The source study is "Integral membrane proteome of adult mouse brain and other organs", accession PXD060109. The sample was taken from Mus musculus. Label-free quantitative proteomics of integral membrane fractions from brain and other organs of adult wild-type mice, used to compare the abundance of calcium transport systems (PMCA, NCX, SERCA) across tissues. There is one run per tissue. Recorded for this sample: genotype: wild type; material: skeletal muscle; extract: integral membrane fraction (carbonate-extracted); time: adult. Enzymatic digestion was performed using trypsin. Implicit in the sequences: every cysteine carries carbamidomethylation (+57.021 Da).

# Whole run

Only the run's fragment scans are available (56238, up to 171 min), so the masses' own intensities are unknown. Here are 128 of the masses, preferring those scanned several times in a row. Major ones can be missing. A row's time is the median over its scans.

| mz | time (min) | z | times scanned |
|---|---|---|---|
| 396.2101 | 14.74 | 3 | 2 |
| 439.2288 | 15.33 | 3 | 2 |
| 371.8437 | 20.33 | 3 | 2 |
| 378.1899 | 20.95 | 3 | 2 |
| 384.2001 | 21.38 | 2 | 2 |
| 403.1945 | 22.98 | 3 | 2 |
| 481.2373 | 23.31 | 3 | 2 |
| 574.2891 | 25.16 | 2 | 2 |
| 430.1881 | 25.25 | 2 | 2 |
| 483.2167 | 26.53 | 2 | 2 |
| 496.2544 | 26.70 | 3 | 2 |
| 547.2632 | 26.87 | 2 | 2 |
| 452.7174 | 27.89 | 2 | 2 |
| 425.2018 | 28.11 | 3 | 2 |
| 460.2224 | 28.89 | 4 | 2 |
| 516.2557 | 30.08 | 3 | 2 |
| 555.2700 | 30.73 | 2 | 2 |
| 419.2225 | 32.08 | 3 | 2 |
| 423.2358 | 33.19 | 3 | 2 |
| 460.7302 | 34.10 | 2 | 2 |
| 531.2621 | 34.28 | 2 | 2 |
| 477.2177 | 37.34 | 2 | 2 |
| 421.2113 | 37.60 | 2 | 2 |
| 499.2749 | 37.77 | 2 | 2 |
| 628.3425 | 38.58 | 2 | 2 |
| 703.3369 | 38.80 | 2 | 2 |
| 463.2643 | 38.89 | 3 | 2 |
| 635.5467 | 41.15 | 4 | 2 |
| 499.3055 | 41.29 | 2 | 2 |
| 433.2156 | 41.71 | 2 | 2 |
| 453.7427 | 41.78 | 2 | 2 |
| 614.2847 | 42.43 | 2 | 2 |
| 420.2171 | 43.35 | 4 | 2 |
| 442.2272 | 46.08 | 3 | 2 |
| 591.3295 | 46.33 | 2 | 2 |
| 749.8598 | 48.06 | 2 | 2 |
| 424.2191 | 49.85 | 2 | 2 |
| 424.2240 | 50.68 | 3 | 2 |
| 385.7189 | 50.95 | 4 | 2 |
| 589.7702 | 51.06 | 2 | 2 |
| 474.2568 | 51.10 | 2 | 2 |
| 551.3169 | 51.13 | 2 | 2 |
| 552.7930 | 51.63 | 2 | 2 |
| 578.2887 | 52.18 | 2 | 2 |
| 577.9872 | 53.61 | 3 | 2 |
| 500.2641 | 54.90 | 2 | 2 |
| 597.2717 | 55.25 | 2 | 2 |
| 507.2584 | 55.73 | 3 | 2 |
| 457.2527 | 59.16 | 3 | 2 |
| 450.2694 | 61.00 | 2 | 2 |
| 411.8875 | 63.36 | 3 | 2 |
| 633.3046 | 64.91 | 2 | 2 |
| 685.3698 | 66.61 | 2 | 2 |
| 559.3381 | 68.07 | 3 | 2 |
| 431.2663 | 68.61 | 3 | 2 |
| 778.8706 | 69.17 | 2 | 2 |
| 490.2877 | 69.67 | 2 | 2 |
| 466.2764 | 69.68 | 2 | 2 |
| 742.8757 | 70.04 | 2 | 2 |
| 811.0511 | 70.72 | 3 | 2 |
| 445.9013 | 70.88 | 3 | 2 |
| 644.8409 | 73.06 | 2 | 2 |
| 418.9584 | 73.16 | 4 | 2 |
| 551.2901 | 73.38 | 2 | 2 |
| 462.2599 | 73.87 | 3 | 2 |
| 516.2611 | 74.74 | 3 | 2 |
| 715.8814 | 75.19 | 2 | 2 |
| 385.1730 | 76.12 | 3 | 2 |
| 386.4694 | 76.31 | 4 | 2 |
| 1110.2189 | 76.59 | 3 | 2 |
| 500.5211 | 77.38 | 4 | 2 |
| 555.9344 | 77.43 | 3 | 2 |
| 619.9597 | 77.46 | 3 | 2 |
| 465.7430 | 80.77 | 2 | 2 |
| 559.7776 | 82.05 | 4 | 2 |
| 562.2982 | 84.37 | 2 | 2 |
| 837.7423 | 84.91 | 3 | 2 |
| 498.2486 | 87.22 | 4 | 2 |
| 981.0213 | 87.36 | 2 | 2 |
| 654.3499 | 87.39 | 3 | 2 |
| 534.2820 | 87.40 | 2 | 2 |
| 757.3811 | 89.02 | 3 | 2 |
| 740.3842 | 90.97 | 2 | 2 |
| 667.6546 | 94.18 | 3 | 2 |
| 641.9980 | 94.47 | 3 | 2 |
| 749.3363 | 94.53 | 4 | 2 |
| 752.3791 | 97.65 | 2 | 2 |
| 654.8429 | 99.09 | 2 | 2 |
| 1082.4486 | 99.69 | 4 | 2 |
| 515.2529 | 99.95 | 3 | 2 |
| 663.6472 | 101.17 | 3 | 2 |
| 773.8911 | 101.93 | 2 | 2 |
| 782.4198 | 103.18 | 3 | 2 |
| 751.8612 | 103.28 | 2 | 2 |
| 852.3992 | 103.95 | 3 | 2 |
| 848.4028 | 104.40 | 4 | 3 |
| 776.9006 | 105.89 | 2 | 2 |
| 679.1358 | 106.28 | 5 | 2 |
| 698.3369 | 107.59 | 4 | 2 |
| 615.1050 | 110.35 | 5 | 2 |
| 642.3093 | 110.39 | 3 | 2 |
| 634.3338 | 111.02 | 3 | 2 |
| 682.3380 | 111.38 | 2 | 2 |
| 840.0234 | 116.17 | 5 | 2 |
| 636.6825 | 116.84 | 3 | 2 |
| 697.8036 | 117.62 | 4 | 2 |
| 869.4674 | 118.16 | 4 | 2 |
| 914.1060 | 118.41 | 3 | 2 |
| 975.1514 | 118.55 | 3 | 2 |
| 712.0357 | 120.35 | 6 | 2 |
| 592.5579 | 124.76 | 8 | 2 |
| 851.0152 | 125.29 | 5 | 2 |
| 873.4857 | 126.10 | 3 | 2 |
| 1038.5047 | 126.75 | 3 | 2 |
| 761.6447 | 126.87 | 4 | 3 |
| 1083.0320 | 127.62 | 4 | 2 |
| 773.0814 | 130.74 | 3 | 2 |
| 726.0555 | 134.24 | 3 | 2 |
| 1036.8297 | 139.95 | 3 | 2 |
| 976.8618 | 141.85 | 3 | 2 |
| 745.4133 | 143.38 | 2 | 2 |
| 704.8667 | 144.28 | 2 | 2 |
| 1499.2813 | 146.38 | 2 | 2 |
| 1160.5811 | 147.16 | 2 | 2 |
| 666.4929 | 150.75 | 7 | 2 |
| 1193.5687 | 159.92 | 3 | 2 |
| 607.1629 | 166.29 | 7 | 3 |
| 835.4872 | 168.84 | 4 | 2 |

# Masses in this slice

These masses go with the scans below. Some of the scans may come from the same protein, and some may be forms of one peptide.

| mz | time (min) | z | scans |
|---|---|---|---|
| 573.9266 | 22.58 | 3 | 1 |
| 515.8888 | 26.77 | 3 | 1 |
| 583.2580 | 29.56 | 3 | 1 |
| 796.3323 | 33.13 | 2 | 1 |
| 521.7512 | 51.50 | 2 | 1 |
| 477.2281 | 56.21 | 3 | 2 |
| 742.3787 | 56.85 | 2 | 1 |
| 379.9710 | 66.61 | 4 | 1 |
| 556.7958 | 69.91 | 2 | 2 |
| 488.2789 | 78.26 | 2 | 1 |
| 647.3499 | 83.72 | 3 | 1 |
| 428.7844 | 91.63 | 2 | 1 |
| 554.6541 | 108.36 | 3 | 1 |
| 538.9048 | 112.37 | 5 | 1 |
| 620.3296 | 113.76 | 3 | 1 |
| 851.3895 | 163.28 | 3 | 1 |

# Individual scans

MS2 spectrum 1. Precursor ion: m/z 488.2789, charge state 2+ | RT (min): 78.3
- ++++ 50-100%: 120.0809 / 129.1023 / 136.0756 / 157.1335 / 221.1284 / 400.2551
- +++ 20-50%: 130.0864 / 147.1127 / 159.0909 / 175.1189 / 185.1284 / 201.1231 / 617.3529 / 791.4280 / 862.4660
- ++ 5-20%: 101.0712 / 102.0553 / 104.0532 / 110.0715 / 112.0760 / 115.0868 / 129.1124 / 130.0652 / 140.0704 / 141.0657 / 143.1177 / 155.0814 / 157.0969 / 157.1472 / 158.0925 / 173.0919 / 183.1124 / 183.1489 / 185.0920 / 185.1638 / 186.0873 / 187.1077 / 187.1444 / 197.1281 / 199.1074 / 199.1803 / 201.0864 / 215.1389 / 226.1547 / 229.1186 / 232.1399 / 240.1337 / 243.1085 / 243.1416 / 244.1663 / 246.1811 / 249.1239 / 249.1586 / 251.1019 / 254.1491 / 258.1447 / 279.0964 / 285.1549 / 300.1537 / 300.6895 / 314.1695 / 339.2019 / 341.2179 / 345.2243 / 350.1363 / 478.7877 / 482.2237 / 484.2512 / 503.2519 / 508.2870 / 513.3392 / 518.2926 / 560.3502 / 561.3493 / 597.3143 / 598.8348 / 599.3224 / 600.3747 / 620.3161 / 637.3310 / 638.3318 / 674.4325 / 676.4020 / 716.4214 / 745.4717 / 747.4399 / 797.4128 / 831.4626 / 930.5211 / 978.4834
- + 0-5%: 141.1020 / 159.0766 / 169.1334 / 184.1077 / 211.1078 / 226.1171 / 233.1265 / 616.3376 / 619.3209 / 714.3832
Match: IADYLPGVK - near certain
Protein: Monocarboxylate transporter 10 (Slc16a10, Q3U9N9)
Fragment assignments: y1 147.11; y2 246.18; y4 400.26; y5 513.34; y6 676.40; y7 791.43; y8 862.47; b2 185.13; b3 300.15; y1-H2O 129.10; y1-NH3 130.09; a2 157.13; int. PGV 254.15; int. ADY 350.14; immonium Y 136.08

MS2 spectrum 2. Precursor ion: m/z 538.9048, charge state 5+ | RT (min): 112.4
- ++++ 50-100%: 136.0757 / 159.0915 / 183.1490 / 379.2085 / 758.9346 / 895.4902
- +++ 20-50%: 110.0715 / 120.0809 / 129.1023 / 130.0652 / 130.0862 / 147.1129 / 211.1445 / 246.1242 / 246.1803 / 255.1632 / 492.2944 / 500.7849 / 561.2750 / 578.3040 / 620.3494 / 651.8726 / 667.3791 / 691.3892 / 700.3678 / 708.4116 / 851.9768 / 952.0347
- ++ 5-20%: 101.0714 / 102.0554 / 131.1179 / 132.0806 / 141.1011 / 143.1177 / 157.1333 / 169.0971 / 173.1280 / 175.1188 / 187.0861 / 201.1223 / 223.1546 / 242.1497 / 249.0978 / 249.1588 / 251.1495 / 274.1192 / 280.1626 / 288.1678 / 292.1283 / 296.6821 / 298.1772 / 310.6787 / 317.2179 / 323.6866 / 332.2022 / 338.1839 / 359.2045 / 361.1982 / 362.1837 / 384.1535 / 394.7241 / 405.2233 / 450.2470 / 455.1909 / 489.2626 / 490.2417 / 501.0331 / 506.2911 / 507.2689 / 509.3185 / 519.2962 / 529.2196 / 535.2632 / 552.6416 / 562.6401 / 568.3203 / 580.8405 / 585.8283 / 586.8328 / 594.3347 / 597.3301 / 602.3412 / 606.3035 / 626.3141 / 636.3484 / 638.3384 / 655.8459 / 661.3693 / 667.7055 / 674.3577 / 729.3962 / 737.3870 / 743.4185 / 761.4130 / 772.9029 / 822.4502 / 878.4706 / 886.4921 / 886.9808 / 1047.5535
Match: LQHIQAPLSWTLVRPHIYGYAVK - near certain
Protein: Methyltransferase like 7A1 (Tmt1a, Q8C6B0)
Fragment assignments: y1 147.11; y2 246.18; y3 317.22; y6 700.37; y9 1047.55; y10++ 602.34; y11++ 651.87; y12++ 708.41; y13++ 758.93; y13+++ 506.29; y14++ 851.98; y14+++ 568.32; y15++ 895.49; y15+++ 597.33; y16++ 952.03; y17+++ 667.38; b2 242.15; b3 379.21; b4 492.29; b5 620.35; b5++ 310.68; b6 691.39; b7++ 394.72; b11++ 638.34; y1-H2O 129.10; y1-NH3 130.09; y15-H2O++ 886.49; y15-NH3++ 886.98; b3-H2O 361.20; b3-NH3 362.18; b6-NH3 674.36; int. AP-CO 141.10; int. AP 169.10; int. LS-CO 173.13; int. PL-CO 183.15; int. LS 201.12; int. PL 211.14; int. HI-CO 223.15; int. SW-CO 246.12; int. HI 251.15; int. SW 274.12; int. GYA 292.13; int. PLS 298.18; int. YGY 384.15; int. HIQA 450.25; int. YGYA 455.19; int. QHIQ 507.27; immonium Q 101.07; immonium H 110.07; immonium Y 136.08; immonium W 159.09

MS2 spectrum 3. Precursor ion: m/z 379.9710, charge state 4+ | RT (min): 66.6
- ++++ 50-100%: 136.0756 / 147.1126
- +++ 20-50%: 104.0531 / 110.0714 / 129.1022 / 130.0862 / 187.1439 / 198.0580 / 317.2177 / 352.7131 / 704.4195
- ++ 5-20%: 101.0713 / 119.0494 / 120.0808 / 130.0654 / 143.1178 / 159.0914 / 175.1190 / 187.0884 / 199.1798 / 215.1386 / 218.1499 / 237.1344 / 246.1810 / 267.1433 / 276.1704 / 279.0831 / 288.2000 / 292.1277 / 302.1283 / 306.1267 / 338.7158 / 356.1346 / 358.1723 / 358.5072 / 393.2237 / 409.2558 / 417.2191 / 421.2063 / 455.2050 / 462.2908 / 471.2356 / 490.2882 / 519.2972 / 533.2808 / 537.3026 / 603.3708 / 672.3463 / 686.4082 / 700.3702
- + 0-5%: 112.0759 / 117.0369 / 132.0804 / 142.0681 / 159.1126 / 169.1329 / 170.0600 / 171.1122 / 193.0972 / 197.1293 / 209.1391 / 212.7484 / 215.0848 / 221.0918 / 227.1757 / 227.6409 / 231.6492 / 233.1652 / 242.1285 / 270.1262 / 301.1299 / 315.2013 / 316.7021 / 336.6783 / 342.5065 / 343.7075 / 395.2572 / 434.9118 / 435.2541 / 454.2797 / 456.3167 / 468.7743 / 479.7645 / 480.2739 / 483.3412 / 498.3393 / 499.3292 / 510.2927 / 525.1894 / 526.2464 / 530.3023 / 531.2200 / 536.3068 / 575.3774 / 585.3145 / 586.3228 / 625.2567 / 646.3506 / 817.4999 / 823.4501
Relative to scan 2, the neutral mass is about 1173.63 Da lighter. The peaks in common include that scan's y1, y2, y3 and y6.
Match: TLVRPHIYGYAVK - near certain
Protein: Methyltransferase like 7A1 (Tmt1a, Q8C6B0)
Fragment assignments: y1 147.11; y2 246.18; y3 317.22; y3++ 159.11; y5 537.30; y6 700.37; y11+++ 434.91; b2 215.14; b6 704.42; b6++ 352.71; b7 817.50; b7++ 409.26; b9++ 519.30; y1-H2O 129.10; y1-NH3 130.09; b2-H2O 197.13; b6-H2O 686.41; b6-H2O++ 343.71; b9-H2O++ 510.29; a2 187.14; int. AV-CO 143.12; int. AV 171.11; int. YG-CO 193.10; int. YG 221.09; int. GYA 292.13; int. HIYG 471.24; int. VRPH 490.29; immonium H 110.07; immonium Y 136.08

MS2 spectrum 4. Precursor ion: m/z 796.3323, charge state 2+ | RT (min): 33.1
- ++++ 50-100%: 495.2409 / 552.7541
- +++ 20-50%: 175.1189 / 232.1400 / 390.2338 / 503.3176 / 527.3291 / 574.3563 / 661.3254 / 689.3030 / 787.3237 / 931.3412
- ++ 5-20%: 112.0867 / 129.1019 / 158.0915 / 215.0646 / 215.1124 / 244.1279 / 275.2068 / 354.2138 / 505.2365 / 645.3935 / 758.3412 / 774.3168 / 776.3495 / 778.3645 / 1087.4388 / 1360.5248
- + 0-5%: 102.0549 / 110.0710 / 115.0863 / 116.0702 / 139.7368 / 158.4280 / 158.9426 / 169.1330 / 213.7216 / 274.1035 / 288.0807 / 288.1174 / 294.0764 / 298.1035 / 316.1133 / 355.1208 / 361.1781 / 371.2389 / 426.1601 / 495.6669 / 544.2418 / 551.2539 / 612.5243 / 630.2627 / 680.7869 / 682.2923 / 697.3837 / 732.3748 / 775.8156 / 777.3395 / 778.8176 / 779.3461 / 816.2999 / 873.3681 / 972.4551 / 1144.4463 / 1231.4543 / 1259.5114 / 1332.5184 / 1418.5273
Match: (fo)-GETGDDGRDGVGSEGR - very likely
Protein: Collagen alpha-3(VI) chain (Col6a3, E9PWQ3)
Fragment assignments: y1 175.12; y2 232.14; y3 361.18; y5 505.24; y7 661.33; y8 776.35; y10++ 495.24; y11++ 552.75; y14++ 689.30; b2 215.06; b3 316.11; b9 931.34; b11 1087.44; b12 1144.45; b14 1360.52; y1-NH3 158.09; y2-NH3 215.11; y8-H2O 758.34; y10-NH3 972.46; y11-NH3++ 544.24; y13-NH3 1259.51; y13-NH3++ 630.26; y14-NH3++ 680.79; b3-H2O 298.10; b4-H2O 355.12; a3 288.12; precursor-H2O++ 787.32; int. VGS 244.13; int. TGD 274.10; int. GDD 288.08; immonium E 102.05; immonium R-NH3 112.09

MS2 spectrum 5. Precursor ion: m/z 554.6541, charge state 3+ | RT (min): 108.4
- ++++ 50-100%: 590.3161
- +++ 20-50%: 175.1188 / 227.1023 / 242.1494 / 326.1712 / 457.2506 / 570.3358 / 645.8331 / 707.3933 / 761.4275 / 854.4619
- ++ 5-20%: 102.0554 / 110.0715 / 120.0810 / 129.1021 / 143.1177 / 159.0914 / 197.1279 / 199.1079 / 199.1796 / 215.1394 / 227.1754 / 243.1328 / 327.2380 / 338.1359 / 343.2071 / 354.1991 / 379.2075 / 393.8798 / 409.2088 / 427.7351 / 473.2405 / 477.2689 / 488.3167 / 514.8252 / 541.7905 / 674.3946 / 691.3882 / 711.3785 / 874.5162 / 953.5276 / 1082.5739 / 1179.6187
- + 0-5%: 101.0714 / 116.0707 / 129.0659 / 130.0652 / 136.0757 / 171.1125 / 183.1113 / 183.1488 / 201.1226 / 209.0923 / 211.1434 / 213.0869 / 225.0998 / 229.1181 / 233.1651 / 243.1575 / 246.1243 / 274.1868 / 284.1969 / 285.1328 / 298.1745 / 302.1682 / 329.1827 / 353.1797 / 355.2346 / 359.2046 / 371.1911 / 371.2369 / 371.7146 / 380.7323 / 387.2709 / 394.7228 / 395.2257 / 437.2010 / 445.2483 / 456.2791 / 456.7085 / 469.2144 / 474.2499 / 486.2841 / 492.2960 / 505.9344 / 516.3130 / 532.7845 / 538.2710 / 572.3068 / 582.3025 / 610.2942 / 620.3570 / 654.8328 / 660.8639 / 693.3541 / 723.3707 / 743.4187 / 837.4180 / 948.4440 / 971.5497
Relative to scan 2, this peptide measures about 1028.55 Da lighter. The peaks in common include that scan's b2, b3, b4, b5, b6 and b7++.
Match: LQHIQAPLSWTLVR - near certain
Protein: Methyltransferase like 7A1 (Tmt1a, Q8C6B0)
Fragment assignments: y1 175.12; y2 274.19; y3 387.27; y4 488.32; y5 674.39; y6 761.43; y7 874.52; y8++ 486.28; b2 242.15; b3 379.21; b4 492.30; b5 620.36; b6 691.39; b7++ 394.72; y6-H2O 743.42; b5-NH3++ 302.17; immonium Q 101.07; immonium H 110.07; immonium W 159.09

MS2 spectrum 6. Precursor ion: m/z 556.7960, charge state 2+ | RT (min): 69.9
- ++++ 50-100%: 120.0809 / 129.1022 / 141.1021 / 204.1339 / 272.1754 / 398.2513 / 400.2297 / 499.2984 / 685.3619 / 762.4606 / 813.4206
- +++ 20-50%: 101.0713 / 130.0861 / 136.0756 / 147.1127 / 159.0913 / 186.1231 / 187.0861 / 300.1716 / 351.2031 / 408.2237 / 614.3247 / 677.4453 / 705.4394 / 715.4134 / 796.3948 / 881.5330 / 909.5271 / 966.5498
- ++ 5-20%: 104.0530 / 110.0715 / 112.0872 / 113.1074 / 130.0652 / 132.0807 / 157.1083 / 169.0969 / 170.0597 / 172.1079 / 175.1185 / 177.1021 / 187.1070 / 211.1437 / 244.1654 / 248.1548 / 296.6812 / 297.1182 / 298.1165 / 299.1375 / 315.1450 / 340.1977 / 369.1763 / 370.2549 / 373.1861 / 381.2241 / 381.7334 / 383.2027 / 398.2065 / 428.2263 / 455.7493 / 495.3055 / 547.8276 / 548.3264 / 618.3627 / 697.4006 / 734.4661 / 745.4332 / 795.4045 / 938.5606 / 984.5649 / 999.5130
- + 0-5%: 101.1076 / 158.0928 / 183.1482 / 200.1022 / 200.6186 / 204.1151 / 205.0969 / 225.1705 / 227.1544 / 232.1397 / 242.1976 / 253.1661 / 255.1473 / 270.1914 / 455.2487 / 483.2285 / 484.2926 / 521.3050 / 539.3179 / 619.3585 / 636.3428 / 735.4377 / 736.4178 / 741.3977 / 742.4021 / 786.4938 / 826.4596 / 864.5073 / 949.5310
Match: LWQADVPAGR - near certain
Protein: Voltage-dependent calcium channel gamma-6 subunit (Cacng6, Q8VHW3)
Fragment assignments: y1 175.12; y2 232.14; y4 400.23; y5 499.30; y6 614.32; y7 685.36; y8 813.42; b2 300.17; b3 428.23; y1-H2O 157.11; y1-NH3 158.09; y4-NH3 383.20; y8-H2O 795.40; y8-NH3 796.39; y8-H2O++ 398.21; a2 272.18; immonium Q 101.07; immonium R-NH3 112.09; immonium W 159.09
Apparently also in the isolation window: RIQPPLGFGK, charge 2, m/z 556.83; its peaks: y1 147.11; y2 204.13; b2 270.19; y3 351.20; b3 398.25; y4 408.22; b4 495.31; y5 521.31; y6 618.36; b6 705.44; y7 715.41; b7 762.46; b8 909.53; b9 966.55

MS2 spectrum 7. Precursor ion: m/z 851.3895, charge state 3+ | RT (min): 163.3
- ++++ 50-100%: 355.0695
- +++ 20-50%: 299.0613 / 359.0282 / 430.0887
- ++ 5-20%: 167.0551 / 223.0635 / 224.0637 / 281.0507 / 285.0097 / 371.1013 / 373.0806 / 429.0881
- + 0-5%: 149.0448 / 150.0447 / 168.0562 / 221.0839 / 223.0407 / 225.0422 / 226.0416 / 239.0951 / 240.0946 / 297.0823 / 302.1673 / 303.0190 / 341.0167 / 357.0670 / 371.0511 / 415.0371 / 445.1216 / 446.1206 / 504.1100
Match: no confident match

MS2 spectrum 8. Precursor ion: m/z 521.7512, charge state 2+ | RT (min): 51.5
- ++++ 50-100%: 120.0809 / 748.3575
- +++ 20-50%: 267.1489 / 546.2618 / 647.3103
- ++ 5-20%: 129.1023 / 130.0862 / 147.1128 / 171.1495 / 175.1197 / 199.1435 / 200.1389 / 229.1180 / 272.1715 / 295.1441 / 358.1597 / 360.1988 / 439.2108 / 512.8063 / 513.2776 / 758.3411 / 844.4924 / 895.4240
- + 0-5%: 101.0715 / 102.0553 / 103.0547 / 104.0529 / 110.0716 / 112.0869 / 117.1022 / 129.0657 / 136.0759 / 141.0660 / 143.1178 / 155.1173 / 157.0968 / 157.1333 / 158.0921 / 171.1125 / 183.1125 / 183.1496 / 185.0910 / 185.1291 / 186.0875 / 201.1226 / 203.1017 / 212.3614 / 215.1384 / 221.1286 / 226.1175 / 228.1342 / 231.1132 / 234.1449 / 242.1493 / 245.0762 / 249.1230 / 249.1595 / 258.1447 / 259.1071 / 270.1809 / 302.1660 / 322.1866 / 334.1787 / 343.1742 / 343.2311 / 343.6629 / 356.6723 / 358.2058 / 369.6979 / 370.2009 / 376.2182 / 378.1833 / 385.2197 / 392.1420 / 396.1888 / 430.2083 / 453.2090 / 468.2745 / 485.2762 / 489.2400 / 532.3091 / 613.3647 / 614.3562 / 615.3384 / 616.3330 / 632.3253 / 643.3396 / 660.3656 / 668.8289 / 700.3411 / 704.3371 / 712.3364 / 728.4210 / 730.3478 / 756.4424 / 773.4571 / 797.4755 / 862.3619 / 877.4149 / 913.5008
Match: FFTTGENAR - near certain
Protein: Voltage-dependent calcium channel gamma-6 subunit (Cacng6, Q8VHW3)
Fragment assignments: y1 175.12; y3 360.20; y4 489.24; y5 546.26; y6 647.31; y7 748.36; y8 895.42; b2 295.14; b3 396.19; y1-NH3 158.09; y3-NH3 343.17; y7-H2O 730.35; y8-H2O 877.41; y8-H2O++ 439.21; b3-H2O 378.18; a2 267.15; int. TT-H2O 185.09; int. NA 186.09; int. TT 203.10; int. FT-CO 221.13; int. FT-H2O 231.11; int. FT 249.12; immonium E 102.06; immonium R-NH3 112.09; immonium F 120.08
Apparently also in the isolation window: VVAIQGVQTK, charge 2, m/z 521.82; its peaks: y1 147.11; b2 199.14; b3 270.18; y3 376.22; y5 532.31; y6 660.37; y8 844.49

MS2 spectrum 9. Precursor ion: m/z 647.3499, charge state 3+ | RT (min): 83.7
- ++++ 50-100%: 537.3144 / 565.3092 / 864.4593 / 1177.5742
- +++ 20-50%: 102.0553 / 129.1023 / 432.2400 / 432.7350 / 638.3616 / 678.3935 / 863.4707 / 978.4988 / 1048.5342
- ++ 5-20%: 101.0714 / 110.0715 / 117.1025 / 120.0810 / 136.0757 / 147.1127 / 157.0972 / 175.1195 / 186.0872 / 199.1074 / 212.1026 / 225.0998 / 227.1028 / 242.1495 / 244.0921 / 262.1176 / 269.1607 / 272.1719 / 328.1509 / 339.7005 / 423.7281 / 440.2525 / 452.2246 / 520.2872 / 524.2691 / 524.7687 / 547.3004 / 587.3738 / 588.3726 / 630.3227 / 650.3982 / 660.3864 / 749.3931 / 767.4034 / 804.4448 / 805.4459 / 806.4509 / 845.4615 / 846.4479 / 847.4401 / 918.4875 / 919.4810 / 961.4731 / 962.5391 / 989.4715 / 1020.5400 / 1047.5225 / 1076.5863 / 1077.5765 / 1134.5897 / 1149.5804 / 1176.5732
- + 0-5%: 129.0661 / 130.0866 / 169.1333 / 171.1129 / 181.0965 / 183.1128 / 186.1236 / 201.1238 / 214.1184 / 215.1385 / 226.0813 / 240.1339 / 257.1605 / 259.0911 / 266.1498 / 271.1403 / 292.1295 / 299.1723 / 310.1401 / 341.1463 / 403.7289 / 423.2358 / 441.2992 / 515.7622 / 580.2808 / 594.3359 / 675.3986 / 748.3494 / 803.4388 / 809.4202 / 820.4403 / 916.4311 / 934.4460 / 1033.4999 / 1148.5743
Match: HSVGALLQGVNPETPPAPR - near certain
Protein: Voltage-dependent calcium channel gamma-6 subunit (Cacng6, Q8VHW3)
Fragment assignments: y1 175.12; y2 272.17; y5 537.31; y5++ 269.16; y6 638.36; y7 767.40; y8 864.46; y8++ 432.74; y9 978.50; y10 1077.58; y11 1134.59; b2 225.10; b5 452.22; b6 565.31; b7 678.39; b7++ 339.70; b8 806.45; b8++ 403.73; b9 863.47; b9++ 432.24; b10 962.54; b11 1076.59; y4-NH3 423.24; y5-NH3 520.29; y7-H2O 749.39; y9-NH3 961.47; b6-H2O 547.30; b7-H2O 660.39; b9-H2O 845.46; b9-NH3 846.45; b9-NH3++ 423.73; a7 650.40; int. GA 129.07; int. VG-CO 129.10; int. VG 157.10; int. TP-CO 171.11; int. TP-H2O 181.10; int. QG 186.09; int. VN-CO 186.12; int. TP 199.11; int. NP 212.10; int. VN 214.12; int. PE 227.10; int. LQ 242.15; int. PPA 266.15; int. GVN 271.14; int. LQG 299.17; int. PET-H2O 310.14; int. PET 328.15; int. NPE 341.15; immonium Q 101.07; immonium E 102.06; immonium H 110.07

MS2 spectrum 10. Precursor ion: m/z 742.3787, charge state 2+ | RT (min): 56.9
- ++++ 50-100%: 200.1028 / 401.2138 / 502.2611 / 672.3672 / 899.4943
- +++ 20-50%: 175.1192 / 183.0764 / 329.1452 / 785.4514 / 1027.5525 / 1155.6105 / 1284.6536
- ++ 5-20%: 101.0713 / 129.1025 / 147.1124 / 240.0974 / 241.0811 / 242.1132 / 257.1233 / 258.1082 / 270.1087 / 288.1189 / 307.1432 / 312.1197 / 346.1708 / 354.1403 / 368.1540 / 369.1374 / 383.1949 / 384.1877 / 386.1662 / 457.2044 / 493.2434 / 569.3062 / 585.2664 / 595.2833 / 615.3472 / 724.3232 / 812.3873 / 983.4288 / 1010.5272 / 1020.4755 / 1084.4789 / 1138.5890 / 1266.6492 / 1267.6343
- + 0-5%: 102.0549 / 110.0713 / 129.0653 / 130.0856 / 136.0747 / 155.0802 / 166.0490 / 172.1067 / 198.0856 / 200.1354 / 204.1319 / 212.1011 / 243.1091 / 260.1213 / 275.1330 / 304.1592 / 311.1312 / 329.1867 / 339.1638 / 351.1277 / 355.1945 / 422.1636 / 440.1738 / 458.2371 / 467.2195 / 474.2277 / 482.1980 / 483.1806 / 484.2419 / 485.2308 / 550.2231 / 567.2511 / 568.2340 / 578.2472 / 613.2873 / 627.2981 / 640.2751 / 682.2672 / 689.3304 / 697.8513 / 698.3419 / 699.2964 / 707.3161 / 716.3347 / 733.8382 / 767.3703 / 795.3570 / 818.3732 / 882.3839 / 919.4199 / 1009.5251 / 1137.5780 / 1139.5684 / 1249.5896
Match: AQEQQNLGLTPER - near certain
Protein: Voltage-dependent calcium channel gamma-6 subunit (Cacng6, Q8VHW3)
Fragment assignments: y1 175.12; y2 304.16; y3 401.21; y4 502.26; y5 615.35; y6 672.37; y7 785.45; y8 899.49; y9 1027.55; y10 1155.61; y11 1284.65; b2 200.10; b3 329.15; b4 457.20; b5 585.27; b7 812.39; y3-NH3 384.19; y4-NH3 485.23; y9-NH3 1010.53; y10-NH3 1138.59; y10-H2O++ 569.31; y11-H2O 1266.65; y11-NH3 1267.63; y12-H2O++ 697.85; y12-NH3++ 698.34; b2-NH3 183.08; b3-H2O 311.13; b3-NH3 312.12; b4-NH3 440.17; b5-H2O 567.25; b5-NH3 568.23; b7-NH3 795.36; a2 172.11; int. QE-H2O 240.10; int. QN 243.11; int. QQ 257.12; int. QE 258.11; int. QEQ-H2O 368.15; int. QEQ 386.17; immonium Q 101.07; immonium E 102.05

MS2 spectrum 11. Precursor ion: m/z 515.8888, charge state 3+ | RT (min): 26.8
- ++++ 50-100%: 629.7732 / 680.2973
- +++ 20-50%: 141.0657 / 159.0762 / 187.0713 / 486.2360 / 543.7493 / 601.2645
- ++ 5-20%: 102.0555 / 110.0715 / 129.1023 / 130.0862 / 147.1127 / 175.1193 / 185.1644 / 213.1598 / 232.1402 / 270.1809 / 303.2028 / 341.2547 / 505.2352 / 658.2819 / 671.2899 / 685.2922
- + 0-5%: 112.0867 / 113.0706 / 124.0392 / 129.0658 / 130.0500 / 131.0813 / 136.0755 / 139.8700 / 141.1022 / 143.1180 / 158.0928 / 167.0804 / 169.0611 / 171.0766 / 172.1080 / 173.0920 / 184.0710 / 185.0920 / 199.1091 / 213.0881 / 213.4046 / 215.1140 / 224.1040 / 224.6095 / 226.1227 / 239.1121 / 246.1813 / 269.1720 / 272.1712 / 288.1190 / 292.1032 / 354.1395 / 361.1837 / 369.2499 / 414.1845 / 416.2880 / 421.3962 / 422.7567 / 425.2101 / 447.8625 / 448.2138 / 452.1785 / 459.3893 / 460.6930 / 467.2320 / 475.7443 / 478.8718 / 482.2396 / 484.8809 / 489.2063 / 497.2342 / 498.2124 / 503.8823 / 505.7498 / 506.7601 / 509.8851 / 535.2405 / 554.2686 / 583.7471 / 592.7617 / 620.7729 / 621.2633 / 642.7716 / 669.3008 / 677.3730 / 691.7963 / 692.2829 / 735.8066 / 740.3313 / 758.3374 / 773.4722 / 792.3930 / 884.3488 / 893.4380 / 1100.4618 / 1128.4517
Against scan 4, the neutral mass is about 46.01 Da lighter. Shared peaks include scan 4's y1, y2, y3 and y5.
Match: GETGDDGRD(-h2o)GVGSEGR - very likely
Protein: Collagen alpha-3(VI) chain (Col6a3, E9PWQ3)
Fragment assignments: y1 175.12; y2 232.14; y3 361.18; y4 448.21; y4++ 224.61; y5 505.24; y8 758.34; y10++ 486.24; y11++ 543.75; y12++ 601.26; y13++ 629.77; y14++ 680.30; b2 187.07; b3 288.12; y1-NH3 158.09; y2-NH3 215.11; y8-H2O 740.33; y11-NH3++ 535.24; y13-H2O++ 620.77; y13-NH3++ 621.26; y14-H2O++ 671.29; y15-H2O++ 735.81; b2-H2O 169.06; a2 159.08; precursor-H2O+++ 509.89; immonium E 102.06; immonium R-NH3 112.09

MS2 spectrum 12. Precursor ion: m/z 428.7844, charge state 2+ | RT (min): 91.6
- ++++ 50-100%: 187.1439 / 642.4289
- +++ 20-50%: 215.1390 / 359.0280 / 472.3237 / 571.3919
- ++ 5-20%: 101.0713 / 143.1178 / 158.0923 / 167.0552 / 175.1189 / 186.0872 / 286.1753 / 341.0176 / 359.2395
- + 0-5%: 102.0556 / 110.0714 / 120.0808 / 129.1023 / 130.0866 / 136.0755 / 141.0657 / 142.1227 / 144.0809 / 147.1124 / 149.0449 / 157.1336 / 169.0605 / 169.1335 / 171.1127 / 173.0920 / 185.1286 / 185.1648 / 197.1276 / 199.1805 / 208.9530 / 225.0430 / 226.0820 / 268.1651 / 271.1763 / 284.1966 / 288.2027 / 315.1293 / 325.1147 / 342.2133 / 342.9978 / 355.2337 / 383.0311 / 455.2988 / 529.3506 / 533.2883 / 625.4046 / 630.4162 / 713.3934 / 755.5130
Match: TLAVLALR - near certain
Protein: Methyltransferase like 7A1 (Tmt1a, Q8C6B0)
Fragment assignments: y1 175.12; y2 288.20; y3 359.24; y4 472.32; y5 571.39; y6 642.43; y7 755.51; b2 215.14; b3 286.18; y1-NH3 158.09; y2-NH3 271.18; y3-NH3 342.21; y4-NH3 455.30; y6-NH3 625.40; b2-H2O 197.13; b3-H2O 268.17; a2 187.14; int. AV-CO 143.12; int. LA-CO 157.13; int. AV 171.11; int. LA 185.13; int. LAV 284.20; int. AVLA 355.23

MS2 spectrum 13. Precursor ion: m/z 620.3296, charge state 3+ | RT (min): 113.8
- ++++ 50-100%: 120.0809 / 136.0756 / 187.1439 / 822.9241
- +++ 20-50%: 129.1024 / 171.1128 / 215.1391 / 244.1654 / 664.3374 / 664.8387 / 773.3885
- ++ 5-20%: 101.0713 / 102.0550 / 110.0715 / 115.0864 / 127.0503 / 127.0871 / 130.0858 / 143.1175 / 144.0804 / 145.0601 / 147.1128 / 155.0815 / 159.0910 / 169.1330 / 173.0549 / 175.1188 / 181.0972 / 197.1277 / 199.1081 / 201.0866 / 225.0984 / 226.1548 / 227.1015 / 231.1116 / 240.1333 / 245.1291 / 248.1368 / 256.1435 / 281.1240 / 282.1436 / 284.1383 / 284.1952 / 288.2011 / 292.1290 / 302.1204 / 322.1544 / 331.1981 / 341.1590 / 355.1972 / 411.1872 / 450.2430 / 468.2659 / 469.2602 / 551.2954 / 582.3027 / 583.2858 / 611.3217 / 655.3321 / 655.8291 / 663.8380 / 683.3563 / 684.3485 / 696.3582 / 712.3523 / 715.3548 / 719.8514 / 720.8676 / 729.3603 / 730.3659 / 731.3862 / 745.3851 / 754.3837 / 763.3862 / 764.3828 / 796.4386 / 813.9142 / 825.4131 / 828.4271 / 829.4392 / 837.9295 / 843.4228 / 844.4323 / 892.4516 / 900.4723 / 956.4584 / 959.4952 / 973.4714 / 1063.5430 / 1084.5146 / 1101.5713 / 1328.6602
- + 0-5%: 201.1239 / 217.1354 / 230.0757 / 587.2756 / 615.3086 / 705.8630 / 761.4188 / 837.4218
Match: TIVSERDVYLTYMLR - near certain
Protein: TraB domain-containing protein (Trabd, Q99JY4)
Fragment assignments: y1 175.12; y2 288.20; y4 582.30; y5 683.36; y6 796.44; y7 959.50; y12++ 773.39; y13++ 822.92; b2 215.14; b8 900.47; b9 1063.54; b12++ 720.87; y12-H2O++ 764.38; y13-H2O++ 813.91; b2-H2O 197.13; b12-NH3++ 712.35; a2 187.14; immonium E 102.06; immonium Y 136.08

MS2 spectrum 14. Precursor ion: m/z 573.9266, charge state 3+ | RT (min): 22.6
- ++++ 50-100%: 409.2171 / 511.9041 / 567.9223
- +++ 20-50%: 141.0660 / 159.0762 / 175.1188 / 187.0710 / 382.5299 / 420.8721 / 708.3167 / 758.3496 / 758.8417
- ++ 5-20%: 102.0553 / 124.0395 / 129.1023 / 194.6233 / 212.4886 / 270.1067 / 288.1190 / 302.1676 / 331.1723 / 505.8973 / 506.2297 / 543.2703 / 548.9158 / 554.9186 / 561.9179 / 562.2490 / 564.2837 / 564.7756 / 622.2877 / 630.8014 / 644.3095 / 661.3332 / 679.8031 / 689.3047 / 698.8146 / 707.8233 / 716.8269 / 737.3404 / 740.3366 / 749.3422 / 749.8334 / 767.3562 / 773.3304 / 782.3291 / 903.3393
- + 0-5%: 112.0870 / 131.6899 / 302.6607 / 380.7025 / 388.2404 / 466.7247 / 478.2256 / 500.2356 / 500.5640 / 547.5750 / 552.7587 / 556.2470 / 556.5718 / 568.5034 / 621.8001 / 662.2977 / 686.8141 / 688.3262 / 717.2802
Compared with scan 11, the neutral mass is about 174.11 Da heavier. The peaks in common include scan 11's b2, b3 and y1. Shifted by that mass, divided by the ion's charge: that scan's y11++ to 630.80 (y12++ here), y12++ to 688.33 (y13++ here), y13++ to 716.83 (y14++ here), y14++ to 767.36 (y15++ here).
Match: GETGDDGRDGVGSEGRR - near certain
Protein: Collagen alpha-3(VI) chain (Col6a3, E9PWQ3)
Fragment assignments: y1 175.12; y3 388.24; y3++ 194.62; y5++ 302.66; y6 661.33; y6++ 331.17; y7++ 380.70; y8++ 409.22; y9++ 466.72; y12++ 630.80; y13++ 688.33; y14++ 716.83; y15++ 767.36; y15+++ 511.90; y16+++ 554.92; b2 187.07; b3 288.12; b9 903.34; b16++ 773.33; y6-NH3 644.31; y11-H2O++ 564.28; y11-NH3++ 564.78; y12-H2O++ 621.80; y12-NH3++ 622.29; y13-NH3++ 679.80; y14-H2O++ 707.82; y14-NH3++ 708.32; y15-H2O++ 758.35; y15-NH3++ 758.84; b3-H2O 270.11; a2 159.08; precursor-H2O+++ 567.92; immonium E 102.06; immonium R-NH3 112.09

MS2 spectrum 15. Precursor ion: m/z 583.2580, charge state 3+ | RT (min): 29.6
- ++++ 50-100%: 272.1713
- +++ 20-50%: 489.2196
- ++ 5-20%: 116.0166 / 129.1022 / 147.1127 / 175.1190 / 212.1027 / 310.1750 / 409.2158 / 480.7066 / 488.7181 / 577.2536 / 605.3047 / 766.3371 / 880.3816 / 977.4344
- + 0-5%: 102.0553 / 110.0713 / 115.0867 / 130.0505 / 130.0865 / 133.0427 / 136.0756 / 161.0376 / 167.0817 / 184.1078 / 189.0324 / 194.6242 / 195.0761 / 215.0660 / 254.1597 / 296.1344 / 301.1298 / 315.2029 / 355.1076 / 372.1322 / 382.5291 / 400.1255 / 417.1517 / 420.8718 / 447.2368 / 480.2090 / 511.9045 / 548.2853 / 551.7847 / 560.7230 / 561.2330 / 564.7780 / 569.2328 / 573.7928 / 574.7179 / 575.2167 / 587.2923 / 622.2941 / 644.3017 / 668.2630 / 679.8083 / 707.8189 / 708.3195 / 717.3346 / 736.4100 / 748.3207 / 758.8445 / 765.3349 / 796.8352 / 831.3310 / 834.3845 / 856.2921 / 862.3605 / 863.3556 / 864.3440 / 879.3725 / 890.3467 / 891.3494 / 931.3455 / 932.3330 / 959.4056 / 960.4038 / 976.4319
Match: no confident match

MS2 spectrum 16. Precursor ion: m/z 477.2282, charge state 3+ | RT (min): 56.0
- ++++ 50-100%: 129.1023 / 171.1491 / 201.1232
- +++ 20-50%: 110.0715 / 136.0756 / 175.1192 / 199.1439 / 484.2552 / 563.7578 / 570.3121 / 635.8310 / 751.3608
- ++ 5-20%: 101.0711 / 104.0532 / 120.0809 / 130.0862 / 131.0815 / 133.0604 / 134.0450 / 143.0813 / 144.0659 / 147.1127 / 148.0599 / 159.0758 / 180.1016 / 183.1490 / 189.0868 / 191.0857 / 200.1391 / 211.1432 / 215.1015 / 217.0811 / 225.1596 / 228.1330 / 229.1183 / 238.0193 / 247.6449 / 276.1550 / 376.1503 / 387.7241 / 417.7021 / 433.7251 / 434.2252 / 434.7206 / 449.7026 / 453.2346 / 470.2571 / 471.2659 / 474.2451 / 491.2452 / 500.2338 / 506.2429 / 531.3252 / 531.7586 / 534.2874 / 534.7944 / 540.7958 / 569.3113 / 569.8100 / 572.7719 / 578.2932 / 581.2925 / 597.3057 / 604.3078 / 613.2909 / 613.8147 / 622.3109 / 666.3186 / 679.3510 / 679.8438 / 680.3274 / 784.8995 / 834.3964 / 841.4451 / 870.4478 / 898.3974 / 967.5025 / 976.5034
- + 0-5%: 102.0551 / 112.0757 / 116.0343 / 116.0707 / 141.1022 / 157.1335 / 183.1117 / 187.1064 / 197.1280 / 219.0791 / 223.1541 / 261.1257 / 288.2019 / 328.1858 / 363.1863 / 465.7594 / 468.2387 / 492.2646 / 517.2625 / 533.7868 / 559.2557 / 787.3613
Match: no confident match

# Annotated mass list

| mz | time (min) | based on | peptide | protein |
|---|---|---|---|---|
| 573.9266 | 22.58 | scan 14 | GETGDDGRDGVGSEGRR | Col6a3 |
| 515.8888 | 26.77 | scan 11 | GETGDDGRD(-h2o)GVGSEGR | Col6a3 |
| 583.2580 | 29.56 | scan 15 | no label | - |
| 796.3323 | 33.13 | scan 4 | (fo)-GETGDDGRDGVGSEGR | Col6a3 |
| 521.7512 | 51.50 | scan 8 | FFTTGENAR | Cacng6 |
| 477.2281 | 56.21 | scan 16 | no label | - |
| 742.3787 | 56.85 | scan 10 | AQEQQNLGLTPER | Cacng6 |
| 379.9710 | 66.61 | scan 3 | TLVRPHIYGYAVK | Tmt1a |
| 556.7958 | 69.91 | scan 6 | LWQADVPAGR | Cacng6 |
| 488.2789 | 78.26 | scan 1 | IADYLPGVK | Slc16a10 |
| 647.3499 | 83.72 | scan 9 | HSVGALLQGVNPETPPAPR | Cacng6 |
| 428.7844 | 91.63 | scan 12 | TLAVLALR | Tmt1a |
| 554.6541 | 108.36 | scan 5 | LQHIQAPLSWTLVR | Tmt1a |
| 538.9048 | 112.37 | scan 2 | LQHIQAPLSWTLVRPHIYGYAVK | Tmt1a |
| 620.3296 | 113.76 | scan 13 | TIVSERDVYLTYMLR | Trabd |
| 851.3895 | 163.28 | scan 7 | no label | - |

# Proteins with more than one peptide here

- Scans 2, 3, 5 and 12: 4 peptides of Methyltransferase like 7A1 (Tmt1a, Q8C6B0). These scans cover residues 2-9 and 222-244 of its 244 residues.
- Scans 4, 11 and 14: 2 peptides of Collagen alpha-3(VI) chain (Col6a3, E9PWQ3). These scans cover residues 2288-2304 of its 3284 residues.
- Scans 6, 8, 9 and 10: 4 peptides of Voltage-dependent calcium channel gamma-6 subunit (Cacng6, Q8VHW3). These scans cover residues 23-35, 91-100, 119-127 and 194-212 of its 260 residues.